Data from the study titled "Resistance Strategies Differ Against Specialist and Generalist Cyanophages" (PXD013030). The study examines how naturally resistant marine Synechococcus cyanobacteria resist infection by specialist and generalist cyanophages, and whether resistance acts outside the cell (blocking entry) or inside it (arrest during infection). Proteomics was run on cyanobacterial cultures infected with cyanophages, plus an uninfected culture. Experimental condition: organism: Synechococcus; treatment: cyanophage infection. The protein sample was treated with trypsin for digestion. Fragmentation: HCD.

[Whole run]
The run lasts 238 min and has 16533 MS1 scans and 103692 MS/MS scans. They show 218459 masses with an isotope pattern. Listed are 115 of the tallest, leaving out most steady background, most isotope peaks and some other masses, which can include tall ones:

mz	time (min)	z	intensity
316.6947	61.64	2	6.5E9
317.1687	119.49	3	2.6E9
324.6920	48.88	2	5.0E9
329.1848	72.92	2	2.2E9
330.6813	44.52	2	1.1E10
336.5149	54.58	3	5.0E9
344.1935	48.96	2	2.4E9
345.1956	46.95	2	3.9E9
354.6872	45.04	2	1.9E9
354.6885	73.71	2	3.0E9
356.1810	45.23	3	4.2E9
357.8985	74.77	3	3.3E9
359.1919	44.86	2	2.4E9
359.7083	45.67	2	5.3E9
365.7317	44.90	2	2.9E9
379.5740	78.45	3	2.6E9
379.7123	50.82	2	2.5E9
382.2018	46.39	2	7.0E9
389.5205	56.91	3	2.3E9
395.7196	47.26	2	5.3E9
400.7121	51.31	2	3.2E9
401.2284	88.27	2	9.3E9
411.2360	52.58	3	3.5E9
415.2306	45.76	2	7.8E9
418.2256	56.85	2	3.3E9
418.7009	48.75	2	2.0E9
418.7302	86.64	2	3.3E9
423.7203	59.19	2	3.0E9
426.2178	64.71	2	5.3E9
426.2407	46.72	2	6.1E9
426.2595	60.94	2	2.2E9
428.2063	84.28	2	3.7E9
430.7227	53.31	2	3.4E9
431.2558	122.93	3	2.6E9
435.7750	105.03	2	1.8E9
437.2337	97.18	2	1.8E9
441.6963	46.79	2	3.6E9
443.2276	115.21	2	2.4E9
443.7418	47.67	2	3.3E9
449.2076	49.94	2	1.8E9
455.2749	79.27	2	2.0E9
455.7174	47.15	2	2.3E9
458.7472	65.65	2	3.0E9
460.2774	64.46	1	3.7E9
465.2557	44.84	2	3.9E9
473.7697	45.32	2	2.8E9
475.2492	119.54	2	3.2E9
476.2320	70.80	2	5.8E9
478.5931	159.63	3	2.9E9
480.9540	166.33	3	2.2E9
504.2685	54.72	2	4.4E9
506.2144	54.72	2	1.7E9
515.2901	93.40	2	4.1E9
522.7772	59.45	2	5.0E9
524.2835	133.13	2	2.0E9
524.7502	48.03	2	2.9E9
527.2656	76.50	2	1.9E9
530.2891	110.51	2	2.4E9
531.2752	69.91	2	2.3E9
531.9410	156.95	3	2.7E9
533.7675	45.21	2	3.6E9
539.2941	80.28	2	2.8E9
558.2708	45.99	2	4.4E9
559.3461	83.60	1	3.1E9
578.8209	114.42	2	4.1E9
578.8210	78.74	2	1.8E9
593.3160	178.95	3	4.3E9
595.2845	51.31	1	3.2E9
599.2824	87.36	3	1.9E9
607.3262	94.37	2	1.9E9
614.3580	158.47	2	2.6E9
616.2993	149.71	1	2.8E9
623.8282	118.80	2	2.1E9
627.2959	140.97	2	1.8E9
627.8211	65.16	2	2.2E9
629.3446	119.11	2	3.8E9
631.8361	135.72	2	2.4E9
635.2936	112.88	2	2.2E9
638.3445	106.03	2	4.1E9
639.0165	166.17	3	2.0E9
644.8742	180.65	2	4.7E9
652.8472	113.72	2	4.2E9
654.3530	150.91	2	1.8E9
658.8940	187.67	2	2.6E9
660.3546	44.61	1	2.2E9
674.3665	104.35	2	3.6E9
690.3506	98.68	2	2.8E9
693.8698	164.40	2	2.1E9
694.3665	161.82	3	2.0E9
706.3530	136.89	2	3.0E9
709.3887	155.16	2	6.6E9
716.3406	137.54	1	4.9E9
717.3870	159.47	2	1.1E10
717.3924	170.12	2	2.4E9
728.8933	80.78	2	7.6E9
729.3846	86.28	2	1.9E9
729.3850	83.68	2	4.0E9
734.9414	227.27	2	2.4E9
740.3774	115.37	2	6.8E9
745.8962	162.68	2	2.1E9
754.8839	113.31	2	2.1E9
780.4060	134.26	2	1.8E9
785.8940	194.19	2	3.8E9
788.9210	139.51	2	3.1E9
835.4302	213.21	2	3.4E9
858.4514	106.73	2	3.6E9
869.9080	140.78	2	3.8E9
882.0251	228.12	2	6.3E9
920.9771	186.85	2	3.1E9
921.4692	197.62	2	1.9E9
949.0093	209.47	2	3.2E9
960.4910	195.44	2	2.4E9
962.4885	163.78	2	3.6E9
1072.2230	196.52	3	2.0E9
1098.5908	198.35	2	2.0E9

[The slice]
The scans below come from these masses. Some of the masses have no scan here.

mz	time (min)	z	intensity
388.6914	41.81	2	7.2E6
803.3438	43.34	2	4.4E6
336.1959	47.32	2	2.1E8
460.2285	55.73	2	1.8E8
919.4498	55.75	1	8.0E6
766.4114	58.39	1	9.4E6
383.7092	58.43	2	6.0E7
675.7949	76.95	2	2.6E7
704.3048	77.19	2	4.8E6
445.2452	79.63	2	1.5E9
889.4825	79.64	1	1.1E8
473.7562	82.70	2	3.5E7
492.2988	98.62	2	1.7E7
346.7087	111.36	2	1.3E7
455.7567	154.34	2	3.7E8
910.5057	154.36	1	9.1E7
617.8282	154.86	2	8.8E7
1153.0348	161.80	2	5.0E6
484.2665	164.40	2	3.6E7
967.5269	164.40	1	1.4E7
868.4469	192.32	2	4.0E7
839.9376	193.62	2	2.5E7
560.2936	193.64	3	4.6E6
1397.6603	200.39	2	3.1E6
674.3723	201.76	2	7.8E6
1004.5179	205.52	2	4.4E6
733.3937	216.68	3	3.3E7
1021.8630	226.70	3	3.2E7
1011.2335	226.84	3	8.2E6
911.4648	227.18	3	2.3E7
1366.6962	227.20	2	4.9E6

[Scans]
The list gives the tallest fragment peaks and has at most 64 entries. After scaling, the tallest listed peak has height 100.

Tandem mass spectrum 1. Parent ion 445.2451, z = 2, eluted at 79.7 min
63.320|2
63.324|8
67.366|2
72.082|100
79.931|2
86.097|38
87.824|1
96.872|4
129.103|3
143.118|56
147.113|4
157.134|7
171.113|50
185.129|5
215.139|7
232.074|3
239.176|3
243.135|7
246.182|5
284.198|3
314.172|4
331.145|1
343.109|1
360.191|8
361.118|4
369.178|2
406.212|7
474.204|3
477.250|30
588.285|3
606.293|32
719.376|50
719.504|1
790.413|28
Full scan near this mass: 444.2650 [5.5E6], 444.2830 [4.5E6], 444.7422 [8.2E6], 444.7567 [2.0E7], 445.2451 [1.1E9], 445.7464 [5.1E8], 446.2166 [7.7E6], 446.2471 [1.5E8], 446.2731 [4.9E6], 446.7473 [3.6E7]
Candidate peptides:
- VALEAC(cam)VK - 0.99
Assigned peaks: 147.113 -> y1, 246.182 -> y2, 406.212 -> y3, 477.250 -> y4, 606.293 -> y5, 719.376 -> y6, 360.191 -> y6++, 790.413 -> y7, 171.113 -> b2, 284.198 -> b3, 129.103 -> y1-H2O, 588.285 -> y5-H2O, 143.118 -> a2, 157.134 -> AL-CO internal, 185.129 -> AL internal, 215.139 -> LE-CO internal, 232.074 -> AC(cam) internal, 243.135 -> LE internal, 314.172 -> ALE internal, 331.145 -> AC(cam)V internal, 343.109 -> EAC(cam)-H2O internal, 361.118 -> EAC(cam) internal, 474.204 -> LEAC(cam) internal, 72.082 -> Imm-V, 86.097 -> Imm-L/I

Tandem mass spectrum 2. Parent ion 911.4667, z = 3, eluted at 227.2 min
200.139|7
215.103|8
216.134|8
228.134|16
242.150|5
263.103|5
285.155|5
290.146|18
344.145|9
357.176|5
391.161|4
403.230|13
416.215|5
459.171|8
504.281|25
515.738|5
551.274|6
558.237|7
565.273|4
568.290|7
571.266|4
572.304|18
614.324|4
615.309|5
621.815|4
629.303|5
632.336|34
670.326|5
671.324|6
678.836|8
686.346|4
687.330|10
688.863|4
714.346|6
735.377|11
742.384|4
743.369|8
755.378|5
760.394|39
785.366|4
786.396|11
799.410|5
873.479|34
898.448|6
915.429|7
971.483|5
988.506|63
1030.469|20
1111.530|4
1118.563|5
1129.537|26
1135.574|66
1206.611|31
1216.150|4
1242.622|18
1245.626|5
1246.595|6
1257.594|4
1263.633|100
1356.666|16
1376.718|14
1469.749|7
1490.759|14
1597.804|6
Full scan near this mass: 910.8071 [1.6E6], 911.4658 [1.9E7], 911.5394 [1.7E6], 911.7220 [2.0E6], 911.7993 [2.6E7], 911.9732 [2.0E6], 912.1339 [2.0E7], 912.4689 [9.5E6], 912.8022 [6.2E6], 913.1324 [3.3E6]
Candidate peptides:
- SKEAGVDVEDVLNLGAFDLQQTLDR - 0.99
Assigned peaks: 290.146 -> y2, 403.230 -> y3, 504.281 -> y4, 632.336 -> y5, 760.394 -> y6, 873.479 -> y7, 988.506 -> y8, 1135.574 -> y9, 568.290 -> y9++, 1206.611 -> y10, 1263.633 -> y11, 1376.718 -> y12, 688.863 -> y12++, 1490.759 -> y13, 216.134 -> b2, 416.215 -> b4, 572.304 -> b6, 687.330 -> b7, 786.396 -> b8, 1030.469 -> b10, 515.738 -> b10++, 1129.537 -> b11, 565.273 -> b11++, 1242.622 -> b12, 621.815 -> b12++, 1356.666 -> b13, 678.836 -> b13++, 1469.749 -> b14, 735.377 -> b14++, 1597.804 -> b16, 799.410 -> b16++, 614.324 -> y5-H2O, 615.309 -> y5-NH3, 742.384 -> y6-H2O, 743.369 -> y6-NH3, 971.483 -> y8-NH3, 1245.626 -> y11-H2O, 1111.530 -> b11-H2O, 670.326 -> b13-NH3++, 755.378 -> b15-NH3++, 200.139 -> LN-CO internal, 215.103 -> VD internal, 228.134 -> LN internal, 242.150 -> LQ internal, 263.103 -> FD internal, 285.155 -> NLG internal, 344.145 -> DVE internal, 357.176 -> DLQ internal, 391.161 -> GAFD internal, 459.171 -> DVED internal

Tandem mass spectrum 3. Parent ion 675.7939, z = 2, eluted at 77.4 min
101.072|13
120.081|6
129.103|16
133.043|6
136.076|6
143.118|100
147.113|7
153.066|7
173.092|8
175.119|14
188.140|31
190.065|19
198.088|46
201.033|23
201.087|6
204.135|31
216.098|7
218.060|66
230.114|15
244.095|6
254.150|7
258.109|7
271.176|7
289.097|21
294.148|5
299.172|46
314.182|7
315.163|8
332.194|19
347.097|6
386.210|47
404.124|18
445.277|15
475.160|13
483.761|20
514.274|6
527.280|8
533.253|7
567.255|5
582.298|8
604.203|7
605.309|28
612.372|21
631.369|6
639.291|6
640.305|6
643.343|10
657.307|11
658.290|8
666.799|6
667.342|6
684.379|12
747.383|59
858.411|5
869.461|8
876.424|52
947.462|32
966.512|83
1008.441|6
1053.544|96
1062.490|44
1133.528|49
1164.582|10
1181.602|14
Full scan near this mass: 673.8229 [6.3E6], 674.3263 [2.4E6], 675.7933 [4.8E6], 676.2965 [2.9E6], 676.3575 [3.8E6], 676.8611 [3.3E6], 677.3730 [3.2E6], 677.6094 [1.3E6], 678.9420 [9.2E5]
Candidate peptides:
- GC(cam)ADAEAAC(cam)LQGK - 0.99
Assigned peaks: 147.113 -> y1, 204.135 -> y2, 332.194 -> y3, 445.277 -> y4, 605.309 -> y5, 747.383 -> y7, 876.424 -> y8, 947.462 -> y9, 1062.490 -> y10, 1133.528 -> y11, 218.060 -> b2, 289.097 -> b3, 404.124 -> b4, 475.160 -> b5, 604.203 -> b6, 129.103 -> y1-H2O, 314.182 -> y3-H2O, 315.163 -> y3-NH3, 858.411 -> y8-H2O, 190.065 -> a2, 258.109 -> ADA internal, 299.172 -> LQG internal, 101.072 -> Imm-Q, 133.043 -> Imm-C(cam)

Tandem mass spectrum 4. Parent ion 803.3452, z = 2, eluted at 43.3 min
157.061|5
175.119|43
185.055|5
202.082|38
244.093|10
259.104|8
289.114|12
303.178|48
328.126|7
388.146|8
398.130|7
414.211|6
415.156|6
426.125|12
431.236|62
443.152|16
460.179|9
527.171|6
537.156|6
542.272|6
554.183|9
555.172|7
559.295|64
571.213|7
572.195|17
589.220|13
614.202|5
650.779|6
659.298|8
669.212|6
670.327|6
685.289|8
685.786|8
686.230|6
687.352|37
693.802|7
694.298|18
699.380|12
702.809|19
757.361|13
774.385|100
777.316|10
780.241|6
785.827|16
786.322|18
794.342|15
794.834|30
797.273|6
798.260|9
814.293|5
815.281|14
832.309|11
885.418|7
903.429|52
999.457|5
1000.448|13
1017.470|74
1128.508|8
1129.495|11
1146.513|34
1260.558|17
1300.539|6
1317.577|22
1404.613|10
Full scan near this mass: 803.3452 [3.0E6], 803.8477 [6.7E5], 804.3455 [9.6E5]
Candidate peptides:
- SNSGNENESQQQQR - 0.99
Assigned peaks: 175.119 -> y1, 303.178 -> y2, 431.236 -> y3, 559.295 -> y4, 687.352 -> y5, 774.385 -> y6, 903.429 -> y7, 1017.470 -> y8, 1146.513 -> y9, 1260.558 -> y10, 1317.577 -> y11, 659.298 -> y11++, 1404.613 -> y12, 702.809 -> y12++, 202.082 -> b2, 289.114 -> b3, 460.179 -> b5, 589.220 -> b6, 832.309 -> b8, 414.211 -> y3-NH3, 542.272 -> y4-NH3, 670.327 -> y5-NH3, 757.361 -> y6-NH3, 885.418 -> y7-H2O, 999.457 -> y8-H2O, 1000.448 -> y8-NH3, 1128.508 -> y9-H2O, 1129.495 -> y9-NH3, 650.779 -> y11-NH3++, 693.802 -> y12-H2O++, 694.298 -> y12-NH3++, 185.055 -> b2-NH3, 328.126 -> b4-H2O, 443.152 -> b5-NH3, 571.213 -> b6-H2O, 572.195 -> b6-NH3, 814.293 -> b8-H2O, 815.281 -> b8-NH3, 794.342 -> p-H2O++, 794.834 -> p-NH3++, 244.093 -> NE internal, 259.104 -> NSG internal, 388.146 -> SGNE internal, 415.156 -> GNEN internal

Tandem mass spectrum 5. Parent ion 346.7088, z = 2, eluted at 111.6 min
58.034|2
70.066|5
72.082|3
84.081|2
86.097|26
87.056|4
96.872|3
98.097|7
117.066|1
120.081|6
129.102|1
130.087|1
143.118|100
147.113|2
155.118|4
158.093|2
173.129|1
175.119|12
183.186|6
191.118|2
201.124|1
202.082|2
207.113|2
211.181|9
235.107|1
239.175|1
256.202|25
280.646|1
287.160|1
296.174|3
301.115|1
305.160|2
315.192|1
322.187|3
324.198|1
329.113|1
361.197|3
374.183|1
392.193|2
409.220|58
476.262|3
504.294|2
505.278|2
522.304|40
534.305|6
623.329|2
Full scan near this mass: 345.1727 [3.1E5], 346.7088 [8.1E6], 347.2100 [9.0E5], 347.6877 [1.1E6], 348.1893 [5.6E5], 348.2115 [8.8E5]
Candidate peptides: unknown

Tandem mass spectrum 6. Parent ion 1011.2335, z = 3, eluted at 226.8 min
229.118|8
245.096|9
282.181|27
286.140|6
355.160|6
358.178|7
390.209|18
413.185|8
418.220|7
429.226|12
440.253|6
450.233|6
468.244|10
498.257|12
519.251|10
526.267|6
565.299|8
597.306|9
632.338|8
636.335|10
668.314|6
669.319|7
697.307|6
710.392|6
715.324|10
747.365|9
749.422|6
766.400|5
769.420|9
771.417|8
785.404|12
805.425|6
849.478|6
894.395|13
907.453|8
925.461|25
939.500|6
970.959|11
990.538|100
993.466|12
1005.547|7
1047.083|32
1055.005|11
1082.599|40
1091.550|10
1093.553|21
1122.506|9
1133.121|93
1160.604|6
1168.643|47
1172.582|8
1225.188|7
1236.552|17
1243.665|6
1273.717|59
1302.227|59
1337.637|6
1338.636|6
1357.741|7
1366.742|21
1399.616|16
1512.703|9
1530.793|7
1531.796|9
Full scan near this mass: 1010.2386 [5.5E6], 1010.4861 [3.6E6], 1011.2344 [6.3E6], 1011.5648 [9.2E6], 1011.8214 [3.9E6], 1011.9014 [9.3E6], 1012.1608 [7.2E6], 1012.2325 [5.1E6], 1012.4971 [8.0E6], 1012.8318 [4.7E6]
Candidate peptides:
- LSVEGPLATALPVLEGQTLTAGLRPEGWR - 0.90
Assigned peaks: 418.220 -> y3, 771.417 -> y14++, 990.538 -> y18++, 1047.083 -> y19++, 1082.599 -> y20++, 1133.121 -> y21++, 1168.643 -> y22++, 1225.188 -> y23++, 1273.717 -> y24++, 1302.227 -> y25++, 1366.742 -> y26++, 1357.741 -> y26-H2O++, 282.181 -> b3-H2O, 468.244 -> b5-H2O, 565.299 -> b6-H2O, 749.422 -> b8-H2O, 1005.547 -> p-NH3+++, 229.118 -> VE internal, 286.140 -> VEG internal
Looks chimeric with: AGVDLDGSPIPAPM(ox)LALYNEVM(ox)DLESQR (3+), giving 390.209 -> y3, 519.251 -> y4, 632.338 -> y5, 715.324 -> b8, 747.365 -> y6, 894.395 -> y7, 925.461 -> b10, 993.466 -> y8, 1093.553 -> b12, 1122.506 -> y9, 1236.552 -> y10, 1337.637 -> b14, 1399.616 -> y11, 1512.703 -> y12

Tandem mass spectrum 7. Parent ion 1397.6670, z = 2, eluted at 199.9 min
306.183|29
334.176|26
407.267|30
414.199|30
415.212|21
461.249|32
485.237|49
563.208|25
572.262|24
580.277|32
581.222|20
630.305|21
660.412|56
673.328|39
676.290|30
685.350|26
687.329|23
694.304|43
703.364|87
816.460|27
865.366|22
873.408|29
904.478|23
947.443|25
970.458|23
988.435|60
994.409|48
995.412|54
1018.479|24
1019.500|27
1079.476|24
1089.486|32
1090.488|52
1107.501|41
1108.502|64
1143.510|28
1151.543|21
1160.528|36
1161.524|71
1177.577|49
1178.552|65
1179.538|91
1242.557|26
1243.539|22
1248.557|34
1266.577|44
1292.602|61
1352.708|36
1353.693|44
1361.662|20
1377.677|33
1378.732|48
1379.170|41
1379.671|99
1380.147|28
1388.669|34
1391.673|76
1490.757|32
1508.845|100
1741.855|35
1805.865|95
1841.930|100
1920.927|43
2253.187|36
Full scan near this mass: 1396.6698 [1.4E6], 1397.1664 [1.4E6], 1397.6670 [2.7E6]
Candidate peptides:
- ALETSQGWDPM(ox)AVVDGTDEDGPVFLK at M+1 - 0.85
Assigned peaks: 407.267 -> y3, 660.412 -> y6, 904.478 -> y8, 1019.500 -> y9, 1177.577 -> y11, 1292.602 -> y12, 1391.673 -> y13, 1490.757 -> y14, 1805.865 -> y17, 1920.927 -> y18, 415.212 -> b4, 630.305 -> b6, 687.329 -> b7, 873.408 -> b8, 988.435 -> b9, 1160.528 -> y11-NH3, 1161.524 -> y11-NH3 iso1

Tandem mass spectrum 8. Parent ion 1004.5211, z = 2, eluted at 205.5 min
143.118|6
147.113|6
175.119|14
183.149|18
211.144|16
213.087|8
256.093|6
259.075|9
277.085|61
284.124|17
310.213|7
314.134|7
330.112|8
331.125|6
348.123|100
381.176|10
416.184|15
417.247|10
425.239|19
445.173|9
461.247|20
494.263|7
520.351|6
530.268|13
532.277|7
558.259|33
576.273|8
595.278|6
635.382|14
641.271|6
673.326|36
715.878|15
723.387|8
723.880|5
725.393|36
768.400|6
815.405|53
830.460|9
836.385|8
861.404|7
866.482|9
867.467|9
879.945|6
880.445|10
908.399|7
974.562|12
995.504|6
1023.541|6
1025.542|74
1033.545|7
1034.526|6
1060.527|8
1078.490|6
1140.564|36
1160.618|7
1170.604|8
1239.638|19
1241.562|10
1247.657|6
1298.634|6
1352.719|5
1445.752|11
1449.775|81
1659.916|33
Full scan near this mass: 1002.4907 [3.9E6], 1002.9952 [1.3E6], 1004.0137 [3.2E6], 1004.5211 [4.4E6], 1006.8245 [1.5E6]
Candidate peptides: unknown

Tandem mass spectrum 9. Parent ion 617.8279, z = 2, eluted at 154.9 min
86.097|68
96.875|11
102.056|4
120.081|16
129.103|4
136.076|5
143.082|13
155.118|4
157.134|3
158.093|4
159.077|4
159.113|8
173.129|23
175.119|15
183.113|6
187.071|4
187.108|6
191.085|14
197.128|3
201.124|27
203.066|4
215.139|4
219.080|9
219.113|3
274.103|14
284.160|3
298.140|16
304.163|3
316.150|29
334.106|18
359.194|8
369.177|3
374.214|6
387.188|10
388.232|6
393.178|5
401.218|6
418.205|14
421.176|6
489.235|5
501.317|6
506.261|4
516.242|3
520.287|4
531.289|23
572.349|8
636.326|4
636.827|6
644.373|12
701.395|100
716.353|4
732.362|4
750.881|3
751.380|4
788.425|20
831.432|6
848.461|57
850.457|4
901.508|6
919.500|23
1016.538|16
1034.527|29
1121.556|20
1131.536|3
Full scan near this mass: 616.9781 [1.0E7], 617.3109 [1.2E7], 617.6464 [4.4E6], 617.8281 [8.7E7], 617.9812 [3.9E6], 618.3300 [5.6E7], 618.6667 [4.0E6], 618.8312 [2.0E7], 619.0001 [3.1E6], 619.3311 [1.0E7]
Candidate peptides:
- LSDAFGLINER - 0.99
Assigned peaks: 175.119 -> y1, 304.163 -> y2, 418.205 -> y3, 531.289 -> y4, 644.373 -> y5, 701.395 -> y6, 848.461 -> y7, 919.500 -> y8, 1034.527 -> y9, 1121.556 -> y10, 201.124 -> b2, 316.150 -> b3, 387.188 -> b4, 158.093 -> y1-NH3, 831.432 -> y7-NH3, 183.113 -> b2-H2O, 298.140 -> b3-H2O, 369.177 -> b4-H2O, 516.242 -> b5-H2O, 173.129 -> a2, 359.194 -> a4, 159.077 -> DA-CO internal, 187.071 -> DA internal, 203.066 -> SD internal, 219.113 -> AF internal, 274.103 -> SDA internal, 86.097 -> Imm-L/I, 102.056 -> Imm-E, 120.081 -> Imm-F

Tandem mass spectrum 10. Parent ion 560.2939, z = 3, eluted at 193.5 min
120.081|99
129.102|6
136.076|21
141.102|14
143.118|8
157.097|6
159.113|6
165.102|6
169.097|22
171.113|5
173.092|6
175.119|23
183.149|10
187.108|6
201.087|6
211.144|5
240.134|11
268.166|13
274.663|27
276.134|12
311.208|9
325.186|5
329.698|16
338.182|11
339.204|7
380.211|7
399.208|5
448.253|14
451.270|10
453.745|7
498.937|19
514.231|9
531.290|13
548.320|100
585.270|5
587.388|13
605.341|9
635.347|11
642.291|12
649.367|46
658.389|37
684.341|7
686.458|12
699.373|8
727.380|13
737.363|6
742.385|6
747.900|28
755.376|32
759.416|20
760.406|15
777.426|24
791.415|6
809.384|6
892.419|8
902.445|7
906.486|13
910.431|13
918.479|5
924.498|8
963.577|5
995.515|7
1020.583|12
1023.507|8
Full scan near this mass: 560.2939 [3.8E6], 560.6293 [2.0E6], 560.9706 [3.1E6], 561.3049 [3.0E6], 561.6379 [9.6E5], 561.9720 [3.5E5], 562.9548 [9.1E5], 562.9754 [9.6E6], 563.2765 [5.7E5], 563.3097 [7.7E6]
Candidate peptides:
- APAVMDGLFQTPIYR - 0.99
Assigned peaks: 175.119 -> y1, 338.182 -> y2, 451.270 -> y3, 548.320 -> y4, 274.663 -> y4++, 649.367 -> y5, 325.186 -> y5++, 777.426 -> y6, 924.498 -> y7, 169.097 -> b2, 240.134 -> b3, 339.204 -> b4, 585.270 -> b6, 642.291 -> b7, 755.376 -> b8, 902.445 -> b9, 531.290 -> y4-NH3, 759.416 -> y6-H2O, 760.406 -> y6-NH3, 380.211 -> y6-H2O++, 906.486 -> y7-H2O, 453.745 -> y7-H2O++, 737.363 -> b8-H2O, 141.102 -> a2, 311.208 -> a4, 727.380 -> a8, 143.118 -> AV-CO internal, 171.113 -> AV internal, 183.149 -> PI-CO internal, 211.144 -> PI internal, 268.166 -> PAV internal, 276.134 -> FQ internal, 399.208 -> PAVM internal, 514.231 -> PAVMD internal, 120.081 -> Imm-F, 136.076 -> Imm-Y

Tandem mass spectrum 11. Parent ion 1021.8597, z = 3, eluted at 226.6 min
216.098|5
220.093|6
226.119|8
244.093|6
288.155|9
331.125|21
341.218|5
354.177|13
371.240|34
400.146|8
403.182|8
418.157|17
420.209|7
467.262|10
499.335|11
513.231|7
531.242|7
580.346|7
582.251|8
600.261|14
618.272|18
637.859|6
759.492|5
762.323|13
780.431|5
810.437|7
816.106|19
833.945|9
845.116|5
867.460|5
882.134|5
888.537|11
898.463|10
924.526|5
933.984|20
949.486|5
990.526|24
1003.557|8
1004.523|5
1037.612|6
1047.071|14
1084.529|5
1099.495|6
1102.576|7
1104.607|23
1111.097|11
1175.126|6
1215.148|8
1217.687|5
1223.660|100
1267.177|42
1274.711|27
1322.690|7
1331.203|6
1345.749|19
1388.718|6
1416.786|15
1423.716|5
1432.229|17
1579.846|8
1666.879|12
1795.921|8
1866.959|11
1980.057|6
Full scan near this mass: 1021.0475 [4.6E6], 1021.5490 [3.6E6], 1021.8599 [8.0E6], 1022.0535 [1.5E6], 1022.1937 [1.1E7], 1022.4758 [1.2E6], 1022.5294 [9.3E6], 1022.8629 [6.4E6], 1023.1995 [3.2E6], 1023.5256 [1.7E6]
Candidate peptides:
- SISDQSPQQLLAESYAAGITDEFLKPVR - 0.99
Assigned peaks: 371.240 -> y3, 499.335 -> y4, 759.492 -> y6, 888.537 -> y7, 1003.557 -> y8, 1104.607 -> y9, 1217.687 -> y10, 1274.711 -> y11, 637.859 -> y11++, 1345.749 -> y12, 1416.786 -> y13, 1579.846 -> y14, 1666.879 -> y15, 833.945 -> y15++, 1795.921 -> y16, 898.463 -> y16++, 1866.959 -> y17, 933.984 -> y17++, 1980.057 -> y18, 990.526 -> y18++, 1047.071 -> y19++, 1111.097 -> y20++, 1175.126 -> y21++, 1223.660 -> y22++, 1267.177 -> y23++, 1331.203 -> y24++, 1388.718 -> y25++, 1432.229 -> y26++, 288.155 -> b3, 403.182 -> b4, 531.242 -> b5, 618.272 -> b6, 1084.529 -> b10, 1102.576 -> y20-NH3++, 1215.148 -> y22-NH3++, 1322.690 -> y24-NH3++, 1423.716 -> y26-NH3++, 513.231 -> b5-H2O, 600.261 -> b6-H2O, 216.098 -> QS internal, 226.119 -> PQ internal, 244.093 -> DQ internal, 331.125 -> SDQ internal, 354.177 -> PQQ internal, 418.157 -> SDQS internal, 467.262 -> PQQL internal, 580.346 -> PQQLL internal

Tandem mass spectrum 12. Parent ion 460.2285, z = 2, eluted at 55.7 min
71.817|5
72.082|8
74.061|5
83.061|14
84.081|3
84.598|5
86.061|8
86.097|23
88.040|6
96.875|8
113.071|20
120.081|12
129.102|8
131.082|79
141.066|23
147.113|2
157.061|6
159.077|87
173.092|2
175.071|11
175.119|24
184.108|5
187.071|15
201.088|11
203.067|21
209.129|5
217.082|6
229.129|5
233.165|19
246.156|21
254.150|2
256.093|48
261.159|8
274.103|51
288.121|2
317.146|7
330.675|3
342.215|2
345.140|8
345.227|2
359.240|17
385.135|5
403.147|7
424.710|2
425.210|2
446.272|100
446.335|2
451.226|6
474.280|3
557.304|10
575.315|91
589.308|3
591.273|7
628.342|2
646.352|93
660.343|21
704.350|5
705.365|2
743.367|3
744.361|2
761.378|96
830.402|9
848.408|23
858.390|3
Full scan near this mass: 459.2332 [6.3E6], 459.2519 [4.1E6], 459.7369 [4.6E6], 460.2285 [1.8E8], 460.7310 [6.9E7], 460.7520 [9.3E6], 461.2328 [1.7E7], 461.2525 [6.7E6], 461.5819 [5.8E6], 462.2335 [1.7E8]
Candidate peptides:
- ASDAESLAR - 0.99
Assigned peaks: 175.119 -> y1, 246.156 -> y2, 359.240 -> y3, 446.272 -> y4, 575.315 -> y5, 646.352 -> y6, 761.378 -> y7, 848.408 -> y8, 424.710 -> y8++, 159.077 -> b2, 274.103 -> b3, 345.140 -> b4, 229.129 -> y2-NH3, 342.215 -> y3-NH3, 557.304 -> y5-H2O, 628.342 -> y6-H2O, 743.367 -> y7-H2O, 830.402 -> y8-H2O, 141.066 -> b2-H2O, 256.093 -> b3-H2O, 131.082 -> a2, 317.146 -> a4, 451.226 -> p-H2O++, 173.092 -> AE-CO internal, 175.071 -> SD-CO internal, 187.071 -> DA internal, 201.088 -> AE internal, 203.067 -> SD internal, 217.082 -> ES internal, 288.121 -> AES internal, 403.147 -> SDAE internal, 86.097 -> Imm-L/I, 88.040 -> Imm-D

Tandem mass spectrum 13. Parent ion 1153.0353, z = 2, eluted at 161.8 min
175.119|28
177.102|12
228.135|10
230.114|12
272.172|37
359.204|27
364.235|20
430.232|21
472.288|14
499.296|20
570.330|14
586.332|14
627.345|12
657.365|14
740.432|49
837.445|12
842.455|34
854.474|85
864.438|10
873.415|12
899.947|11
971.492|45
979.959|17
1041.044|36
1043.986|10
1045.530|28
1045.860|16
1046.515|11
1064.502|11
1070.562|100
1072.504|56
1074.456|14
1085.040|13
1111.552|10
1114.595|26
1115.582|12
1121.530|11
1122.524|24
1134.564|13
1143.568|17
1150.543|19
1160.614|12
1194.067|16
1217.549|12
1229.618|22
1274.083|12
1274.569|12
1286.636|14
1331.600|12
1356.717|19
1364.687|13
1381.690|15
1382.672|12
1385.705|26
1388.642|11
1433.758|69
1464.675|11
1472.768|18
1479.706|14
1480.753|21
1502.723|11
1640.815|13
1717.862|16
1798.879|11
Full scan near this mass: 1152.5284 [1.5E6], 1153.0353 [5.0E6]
Candidate peptides: unknown

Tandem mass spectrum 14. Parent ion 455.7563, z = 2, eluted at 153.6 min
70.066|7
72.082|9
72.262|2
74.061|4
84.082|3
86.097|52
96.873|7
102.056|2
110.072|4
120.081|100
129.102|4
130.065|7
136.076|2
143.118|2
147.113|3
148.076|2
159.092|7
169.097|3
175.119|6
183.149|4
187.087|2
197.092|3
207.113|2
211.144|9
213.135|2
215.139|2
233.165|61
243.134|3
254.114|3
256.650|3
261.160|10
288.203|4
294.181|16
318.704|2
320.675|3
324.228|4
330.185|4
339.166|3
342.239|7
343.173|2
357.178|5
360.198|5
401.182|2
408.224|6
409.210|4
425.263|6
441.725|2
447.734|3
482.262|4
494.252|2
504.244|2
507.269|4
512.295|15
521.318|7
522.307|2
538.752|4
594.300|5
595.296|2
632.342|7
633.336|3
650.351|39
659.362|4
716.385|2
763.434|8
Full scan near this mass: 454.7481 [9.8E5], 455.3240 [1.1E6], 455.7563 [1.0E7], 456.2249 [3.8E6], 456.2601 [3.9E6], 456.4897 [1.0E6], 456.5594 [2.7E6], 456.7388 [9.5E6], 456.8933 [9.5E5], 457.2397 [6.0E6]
Candidate peptides:
- FIELNFK - 0.99
Assigned peaks: 147.113 -> y1, 294.181 -> y2, 408.224 -> y3, 650.351 -> y5, 763.434 -> y6, 261.160 -> b2, 129.102 -> y1-H2O, 632.342 -> y5-H2O, 233.165 -> a2, 215.139 -> IE-CO internal, 243.134 -> IE internal, 339.166 -> ELN-H2O internal, 357.178 -> ELN internal, 504.244 -> ELNF internal, 84.082 -> Imm-K-NH3, 86.097 -> Imm-L/I, 102.056 -> Imm-E, 120.081 -> Imm-F

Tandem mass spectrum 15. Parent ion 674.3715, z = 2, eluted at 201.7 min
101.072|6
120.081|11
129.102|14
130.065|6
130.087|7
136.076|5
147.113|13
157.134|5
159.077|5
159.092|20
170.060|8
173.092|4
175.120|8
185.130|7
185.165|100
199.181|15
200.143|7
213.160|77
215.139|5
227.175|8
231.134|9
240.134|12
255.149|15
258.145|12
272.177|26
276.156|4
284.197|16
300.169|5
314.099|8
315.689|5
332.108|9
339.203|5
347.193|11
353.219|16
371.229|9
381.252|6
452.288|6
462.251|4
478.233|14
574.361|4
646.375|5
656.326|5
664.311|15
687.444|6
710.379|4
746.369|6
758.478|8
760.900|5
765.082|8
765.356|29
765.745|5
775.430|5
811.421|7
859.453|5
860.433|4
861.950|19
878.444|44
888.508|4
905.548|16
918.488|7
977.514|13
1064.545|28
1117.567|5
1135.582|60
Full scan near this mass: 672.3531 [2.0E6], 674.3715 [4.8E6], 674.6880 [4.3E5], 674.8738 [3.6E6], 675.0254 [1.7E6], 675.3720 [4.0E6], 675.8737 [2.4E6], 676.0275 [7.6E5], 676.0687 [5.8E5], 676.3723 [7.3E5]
Candidate peptides:
- VLASVLTWMAEK - 0.99
Assigned peaks: 147.113 -> y1, 276.156 -> y2, 347.193 -> y3, 478.233 -> y4, 664.311 -> y5, 765.356 -> y6, 878.444 -> y7, 977.514 -> y8, 1064.545 -> y9, 1135.582 -> y10, 213.160 -> b2, 284.197 -> b3, 371.229 -> b4, 129.102 -> y1-H2O, 130.087 -> y1-NH3, 258.145 -> y2-H2O, 860.433 -> y7-H2O, 1117.567 -> y10-H2O, 353.219 -> b4-H2O, 452.288 -> b5-H2O, 185.165 -> a2, 157.134 -> LA-CO internal, 159.077 -> AS internal, 185.130 -> LA internal, 215.139 -> LT internal, 159.092 -> Imm-W
Looks chimeric with: DDTLFALTAGVVK (2+), giving 332.108 -> b3, 687.444 -> y7, 758.478 -> y8, 905.548 -> y9

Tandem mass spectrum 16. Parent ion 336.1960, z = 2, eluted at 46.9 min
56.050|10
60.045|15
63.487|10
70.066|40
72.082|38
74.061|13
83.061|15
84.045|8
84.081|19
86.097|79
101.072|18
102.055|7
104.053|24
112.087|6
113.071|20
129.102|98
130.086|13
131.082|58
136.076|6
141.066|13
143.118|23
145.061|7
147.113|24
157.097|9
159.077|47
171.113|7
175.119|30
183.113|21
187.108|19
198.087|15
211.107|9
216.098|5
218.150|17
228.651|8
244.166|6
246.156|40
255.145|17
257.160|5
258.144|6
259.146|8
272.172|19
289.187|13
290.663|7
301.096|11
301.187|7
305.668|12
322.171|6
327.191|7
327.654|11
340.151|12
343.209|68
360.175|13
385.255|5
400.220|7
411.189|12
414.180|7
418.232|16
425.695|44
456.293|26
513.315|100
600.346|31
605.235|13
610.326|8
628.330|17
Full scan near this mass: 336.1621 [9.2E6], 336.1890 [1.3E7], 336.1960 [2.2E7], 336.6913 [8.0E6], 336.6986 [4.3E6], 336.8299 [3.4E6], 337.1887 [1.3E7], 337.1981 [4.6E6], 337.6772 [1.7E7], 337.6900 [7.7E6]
Candidate peptides:
- AGASIPR - 0.30
- AGSAIPR - 0.15
The peaks leave doubt about the order of one residue pair.
Assigned peaks for the leading candidate: 175.119 -> y1, 272.172 -> y2, 385.255 -> y3, 600.346 -> y6, 400.220 -> b5, 255.145 -> y2-NH3, 101.072 -> a2, 327.191 -> p-H2O++, 60.045 -> Imm-S, 70.066 -> Imm-P, 86.097 -> Imm-L/I, 112.087 -> Imm-R-NH3

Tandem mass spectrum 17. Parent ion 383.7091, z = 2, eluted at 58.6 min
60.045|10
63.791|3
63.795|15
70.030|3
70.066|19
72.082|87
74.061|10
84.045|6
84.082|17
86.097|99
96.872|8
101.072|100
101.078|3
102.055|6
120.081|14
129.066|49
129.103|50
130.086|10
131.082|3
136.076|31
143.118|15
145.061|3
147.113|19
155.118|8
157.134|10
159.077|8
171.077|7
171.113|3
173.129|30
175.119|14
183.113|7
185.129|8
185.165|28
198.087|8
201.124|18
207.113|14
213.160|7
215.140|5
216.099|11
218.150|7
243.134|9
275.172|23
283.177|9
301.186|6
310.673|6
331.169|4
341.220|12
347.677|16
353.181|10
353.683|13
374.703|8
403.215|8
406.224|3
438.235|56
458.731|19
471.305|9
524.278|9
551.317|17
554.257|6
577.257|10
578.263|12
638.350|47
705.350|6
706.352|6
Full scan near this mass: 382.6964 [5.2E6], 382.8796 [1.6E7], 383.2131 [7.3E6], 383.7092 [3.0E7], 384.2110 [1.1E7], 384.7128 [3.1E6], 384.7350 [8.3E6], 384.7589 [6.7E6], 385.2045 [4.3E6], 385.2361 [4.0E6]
Candidate peptides:
- GASLYGAK - 0.99
Assigned peaks: 147.113 -> y1, 218.150 -> y2, 275.172 -> y3, 438.235 -> y4, 551.317 -> y5, 638.350 -> y6, 129.066 -> b2, 216.099 -> b3, 129.103 -> y1-H2O, 130.086 -> y1-NH3, 201.124 -> y2-NH3, 310.673 -> y6-H2O++, 198.087 -> b3-H2O, 101.072 -> a2, 374.703 -> p-H2O++, 131.082 -> AS-CO internal, 159.077 -> AS internal, 60.045 -> Imm-S, 84.082 -> Imm-K-NH3, 86.097 -> Imm-L/I, 136.076 -> Imm-Y

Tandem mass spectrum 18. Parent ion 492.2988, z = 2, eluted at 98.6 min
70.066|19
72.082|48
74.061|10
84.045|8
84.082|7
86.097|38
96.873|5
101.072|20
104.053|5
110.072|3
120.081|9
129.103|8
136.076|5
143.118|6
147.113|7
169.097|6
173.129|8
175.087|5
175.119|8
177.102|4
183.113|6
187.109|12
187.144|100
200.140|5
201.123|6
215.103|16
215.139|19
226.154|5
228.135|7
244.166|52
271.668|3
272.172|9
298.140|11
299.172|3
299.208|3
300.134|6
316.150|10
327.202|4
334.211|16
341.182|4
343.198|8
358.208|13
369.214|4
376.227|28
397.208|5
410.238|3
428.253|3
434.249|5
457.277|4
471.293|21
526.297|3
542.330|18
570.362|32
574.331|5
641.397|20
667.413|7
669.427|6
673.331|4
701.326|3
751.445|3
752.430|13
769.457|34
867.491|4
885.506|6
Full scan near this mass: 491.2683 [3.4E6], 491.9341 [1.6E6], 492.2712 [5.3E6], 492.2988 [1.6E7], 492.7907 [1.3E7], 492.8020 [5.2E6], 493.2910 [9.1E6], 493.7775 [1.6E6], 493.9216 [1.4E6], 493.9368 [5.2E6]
Candidate peptides:
- TIQVALNPK - 0.99
Assigned peaks: 147.113 -> y1, 244.166 -> y2, 358.208 -> y3, 471.293 -> y4, 542.330 -> y5, 271.668 -> y5++, 641.397 -> y6, 769.457 -> y7, 215.139 -> b2, 343.198 -> b3, 129.103 -> y1-H2O, 226.154 -> y2-H2O, 341.182 -> y3-NH3, 752.430 -> y7-NH3, 74.061 -> a1, 187.144 -> a2, 200.140 -> QV-CO internal, 228.135 -> QV internal, 299.172 -> QVA internal, 70.066 -> Imm-P, 72.082 -> Imm-V, 84.045 -> Imm-Q-NH3, 84.082 -> Imm-K-NH3, 86.097 -> Imm-L/I, 101.072 -> Imm-Q
Looks chimeric with: VDTVVGAVPK (2+), giving 215.103 -> b2, 316.150 -> b3, 570.362 -> y6, 669.427 -> y7, 885.506 -> y9

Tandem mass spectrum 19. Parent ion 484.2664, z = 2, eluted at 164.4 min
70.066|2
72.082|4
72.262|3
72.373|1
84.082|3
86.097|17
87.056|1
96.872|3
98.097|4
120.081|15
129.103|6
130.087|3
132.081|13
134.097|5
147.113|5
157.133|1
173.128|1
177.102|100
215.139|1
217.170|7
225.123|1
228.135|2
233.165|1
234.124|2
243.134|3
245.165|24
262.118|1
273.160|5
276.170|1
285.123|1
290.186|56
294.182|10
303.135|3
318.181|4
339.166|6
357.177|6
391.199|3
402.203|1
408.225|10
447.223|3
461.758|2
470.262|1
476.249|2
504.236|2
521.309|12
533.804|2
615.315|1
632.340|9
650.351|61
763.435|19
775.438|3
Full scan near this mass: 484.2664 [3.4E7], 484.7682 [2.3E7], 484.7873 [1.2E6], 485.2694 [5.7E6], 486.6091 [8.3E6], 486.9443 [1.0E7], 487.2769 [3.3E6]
Relative to scan 14, this peptide measures about 57.02 Da heavier. Shared peaks include that scan's y1, y2, y3, y5 and y6. Moved by the same mass: scan 14's b2 to 318.181.
Candidate peptides:
- (cam)-FIELNFK - 0.85
Assigned peaks: 147.113 -> y1, 294.182 -> y2, 408.225 -> y3, 521.309 -> y4, 650.351 -> y5, 763.435 -> y6, 318.181 -> b2, 447.223 -> b3, 129.103 -> y1-H2O, 130.087 -> y1-NH3, 276.170 -> y2-H2O, 391.199 -> y3-NH3, 632.340 -> y5-H2O, 177.102 -> a1, 290.186 -> a2, 215.139 -> IE-CO internal, 225.123 -> IE-H2O internal, 228.135 -> LN internal, 234.124 -> NF-CO internal, 243.134 -> IE internal, 262.118 -> NF internal, 339.166 -> ELN-H2O internal, 357.177 -> ELN internal, 470.262 -> IELN internal, 84.082 -> Imm-K-NH3, 86.097 -> Imm-L/I, 87.056 -> Imm-N, 120.081 -> Imm-F

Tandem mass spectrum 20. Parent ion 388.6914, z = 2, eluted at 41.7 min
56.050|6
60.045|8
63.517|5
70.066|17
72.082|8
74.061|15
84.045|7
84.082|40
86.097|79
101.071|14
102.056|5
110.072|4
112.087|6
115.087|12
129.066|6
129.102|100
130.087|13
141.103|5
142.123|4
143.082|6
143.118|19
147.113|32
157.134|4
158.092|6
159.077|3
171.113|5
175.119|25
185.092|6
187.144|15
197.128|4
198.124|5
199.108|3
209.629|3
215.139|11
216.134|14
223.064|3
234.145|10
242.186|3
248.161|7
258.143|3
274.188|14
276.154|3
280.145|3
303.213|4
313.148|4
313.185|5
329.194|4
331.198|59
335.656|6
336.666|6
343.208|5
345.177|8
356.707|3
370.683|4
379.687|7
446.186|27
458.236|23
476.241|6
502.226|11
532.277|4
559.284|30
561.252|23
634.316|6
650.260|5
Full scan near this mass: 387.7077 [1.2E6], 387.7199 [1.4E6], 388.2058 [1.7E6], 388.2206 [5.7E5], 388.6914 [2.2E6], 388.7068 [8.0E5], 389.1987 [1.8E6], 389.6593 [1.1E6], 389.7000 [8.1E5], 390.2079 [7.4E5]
Candidate peptides:
- SKDDPSK - 0.99
Assigned peaks: 147.113 -> y1, 234.145 -> y2, 331.198 -> y3, 561.252 -> y5, 345.177 -> y6++, 216.134 -> b2, 446.186 -> b4, 129.102 -> y1-H2O, 130.087 -> y1-NH3, 313.185 -> y3-H2O, 336.666 -> y6-NH3++, 198.124 -> b2-H2O, 199.108 -> b2-NH3, 313.148 -> b3-H2O, 60.045 -> a1, 379.687 -> p-H2O++, 70.066 -> Imm-P, 84.082 -> Imm-K-NH3

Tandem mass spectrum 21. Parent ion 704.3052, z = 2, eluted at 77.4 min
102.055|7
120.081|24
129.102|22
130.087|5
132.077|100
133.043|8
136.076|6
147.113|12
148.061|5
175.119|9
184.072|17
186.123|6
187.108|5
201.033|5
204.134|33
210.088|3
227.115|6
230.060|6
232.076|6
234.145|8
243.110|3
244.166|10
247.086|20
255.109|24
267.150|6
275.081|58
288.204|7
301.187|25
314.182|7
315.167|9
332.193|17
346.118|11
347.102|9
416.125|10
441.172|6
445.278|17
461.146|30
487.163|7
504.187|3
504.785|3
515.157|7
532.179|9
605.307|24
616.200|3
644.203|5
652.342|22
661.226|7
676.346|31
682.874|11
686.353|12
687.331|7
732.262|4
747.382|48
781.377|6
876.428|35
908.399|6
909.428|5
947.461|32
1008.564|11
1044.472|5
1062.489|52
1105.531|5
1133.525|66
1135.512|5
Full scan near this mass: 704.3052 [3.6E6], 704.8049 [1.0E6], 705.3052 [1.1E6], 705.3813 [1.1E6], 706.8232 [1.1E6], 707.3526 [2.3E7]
Against scan 3, this peptide measures about 57.02 Da heavier. Shared peaks include scan 3's y3, y4, y5, y7, y8, y9, y10 and y11. Shifted by that mass: that scan's b2 to 275.081, b3 to 346.118, b4 to 461.146, b5 to 532.179, b6 to 661.226.
Candidate peptides:
- (cam)-GC(cam)ADAEAAC(cam)LQGK - 0.85
Assigned peaks: 147.113 -> y1, 204.134 -> y2, 332.193 -> y3, 445.278 -> y4, 605.307 -> y5, 676.346 -> y6, 747.382 -> y7, 876.428 -> y8, 947.461 -> y9, 1062.489 -> y10, 1133.525 -> y11, 275.081 -> b2, 346.118 -> b3, 461.146 -> b4, 532.179 -> b5, 661.226 -> b6, 732.262 -> b7, 129.102 -> y1-H2O, 130.087 -> y1-NH3, 186.123 -> y2-H2O, 187.108 -> y2-NH3, 314.182 -> y3-H2O, 315.167 -> y3-NH3, 1044.472 -> y10-H2O, 247.086 -> a2, 504.187 -> a5, 232.076 -> C(cam)A internal, 347.102 -> C(cam)AD internal, 102.055 -> Imm-E, 133.043 -> Imm-C(cam)

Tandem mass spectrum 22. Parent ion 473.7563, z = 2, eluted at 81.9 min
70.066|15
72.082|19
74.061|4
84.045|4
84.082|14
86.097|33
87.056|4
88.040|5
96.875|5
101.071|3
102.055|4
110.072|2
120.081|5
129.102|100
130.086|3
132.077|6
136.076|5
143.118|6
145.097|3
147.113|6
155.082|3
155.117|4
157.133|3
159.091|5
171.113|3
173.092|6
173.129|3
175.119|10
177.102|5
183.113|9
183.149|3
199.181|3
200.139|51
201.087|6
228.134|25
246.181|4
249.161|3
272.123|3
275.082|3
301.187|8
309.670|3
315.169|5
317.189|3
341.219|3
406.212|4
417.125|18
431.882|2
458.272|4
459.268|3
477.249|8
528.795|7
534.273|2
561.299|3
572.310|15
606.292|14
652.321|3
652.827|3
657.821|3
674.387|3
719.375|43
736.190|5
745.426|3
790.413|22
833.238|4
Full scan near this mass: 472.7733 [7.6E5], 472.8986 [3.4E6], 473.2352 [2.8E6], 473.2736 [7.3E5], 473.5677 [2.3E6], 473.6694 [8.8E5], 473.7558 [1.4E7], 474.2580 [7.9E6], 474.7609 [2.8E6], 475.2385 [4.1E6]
Against scan 1, the neutral mass is about 57.02 Da heavier. Shared peaks include scan 1's y1, y2, y3, y4, y5, y6 and y7. Shifted by that mass: that scan's b2 to 228.134, b3 to 341.219.
Candidate peptides:
- (cam)-VALEAC(cam)VK - 0.80
Assigned peaks: 147.113 -> y1, 246.181 -> y2, 406.212 -> y3, 477.249 -> y4, 606.292 -> y5, 719.375 -> y6, 790.413 -> y7, 228.134 -> b2, 341.219 -> b3, 130.086 -> y1-NH3, 129.102 -> a1, 200.139 -> a2, 173.092 -> EA-CO internal, 201.087 -> EA internal, 72.082 -> Imm-V, 84.045 -> Imm-E-H2O, 84.082 -> Imm-K-NH3, 86.097 -> Imm-L/I, 102.055 -> Imm-E

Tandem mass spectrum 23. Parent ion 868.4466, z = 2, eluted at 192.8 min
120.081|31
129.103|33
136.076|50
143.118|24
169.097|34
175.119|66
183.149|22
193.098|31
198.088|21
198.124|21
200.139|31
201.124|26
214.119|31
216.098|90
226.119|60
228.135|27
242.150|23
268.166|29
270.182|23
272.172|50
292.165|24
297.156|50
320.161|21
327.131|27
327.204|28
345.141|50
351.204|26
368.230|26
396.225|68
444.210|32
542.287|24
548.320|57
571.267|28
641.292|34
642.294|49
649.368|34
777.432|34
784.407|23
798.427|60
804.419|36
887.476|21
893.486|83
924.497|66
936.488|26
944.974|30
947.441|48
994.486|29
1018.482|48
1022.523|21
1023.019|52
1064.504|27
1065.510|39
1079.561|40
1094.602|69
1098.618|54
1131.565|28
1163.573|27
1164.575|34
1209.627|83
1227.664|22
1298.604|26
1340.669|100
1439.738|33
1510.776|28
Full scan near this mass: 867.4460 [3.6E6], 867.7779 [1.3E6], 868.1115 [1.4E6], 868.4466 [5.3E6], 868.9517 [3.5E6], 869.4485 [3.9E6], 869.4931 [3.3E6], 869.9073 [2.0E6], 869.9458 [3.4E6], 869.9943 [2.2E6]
Relative to scan 10, this peptide measures about 57.02 Da heavier. Shared peaks include that scan's y1, y4, y5, y6 and y7. Moved by the same mass: that scan's b2 to 226.119, b3 to 297.156, b4 to 396.225, b6 to 642.294.
Candidate peptides:
- (cam)-APAVMDGLFQTPIYR - 0.85
Assigned peaks: 175.119 -> y1, 548.320 -> y4, 649.368 -> y5, 777.432 -> y6, 924.497 -> y7, 1094.602 -> y9, 1209.627 -> y10, 1340.669 -> y11, 1439.738 -> y12, 1510.776 -> y13, 804.419 -> y14++, 226.119 -> b2, 297.156 -> b3, 396.225 -> b4, 642.294 -> b6, 198.124 -> a2, 368.230 -> a4, 268.166 -> PAV internal, 120.081 -> Imm-F, 136.076 -> Imm-Y

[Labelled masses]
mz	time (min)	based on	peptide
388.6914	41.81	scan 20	SKDDPSK
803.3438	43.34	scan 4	SNSGNENESQQQQR
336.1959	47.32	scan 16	AGASIPR (only a guess)
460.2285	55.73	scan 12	ASDAESLAR
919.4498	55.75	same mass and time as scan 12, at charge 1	ASDAESLAR
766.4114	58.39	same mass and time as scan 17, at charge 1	GASLYGAK
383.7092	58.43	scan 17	GASLYGAK
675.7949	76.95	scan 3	GC(cam)ADAEAAC(cam)LQGK
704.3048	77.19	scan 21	(cam)-GC(cam)ADAEAAC(cam)LQGK
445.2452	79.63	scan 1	VALEAC(cam)VK
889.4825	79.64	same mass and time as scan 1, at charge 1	VALEAC(cam)VK
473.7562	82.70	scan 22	(cam)-VALEAC(cam)VK (uncertain)
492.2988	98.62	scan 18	TIQVALNPK
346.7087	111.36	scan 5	no label
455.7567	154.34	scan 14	FIELNFK
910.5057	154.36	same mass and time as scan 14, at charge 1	FIELNFK
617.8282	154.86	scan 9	LSDAFGLINER
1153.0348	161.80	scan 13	no label
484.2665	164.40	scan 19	(cam)-FIELNFK
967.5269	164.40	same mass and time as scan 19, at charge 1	(cam)-FIELNFK
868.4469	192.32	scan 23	(cam)-APAVMDGLFQTPIYR
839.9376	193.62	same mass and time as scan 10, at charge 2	APAVMDGLFQTPIYR
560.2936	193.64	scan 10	APAVMDGLFQTPIYR
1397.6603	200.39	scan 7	ALETSQGWDPM(ox)AVVDGTDEDGPVFLK at M+1
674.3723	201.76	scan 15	VLASVLTWMAEK
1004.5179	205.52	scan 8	no label
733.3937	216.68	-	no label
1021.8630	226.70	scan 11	SISDQSPQQLLAESYAAGITDEFLKPVR
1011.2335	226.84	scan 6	LSVEGPLATALPVLEGQTLTAGLRPEGWR
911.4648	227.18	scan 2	SKEAGVDVEDVLNLGAFDLQQTLDR
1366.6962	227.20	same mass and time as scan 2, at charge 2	SKEAGVDVEDVLNLGAFDLQQTLDR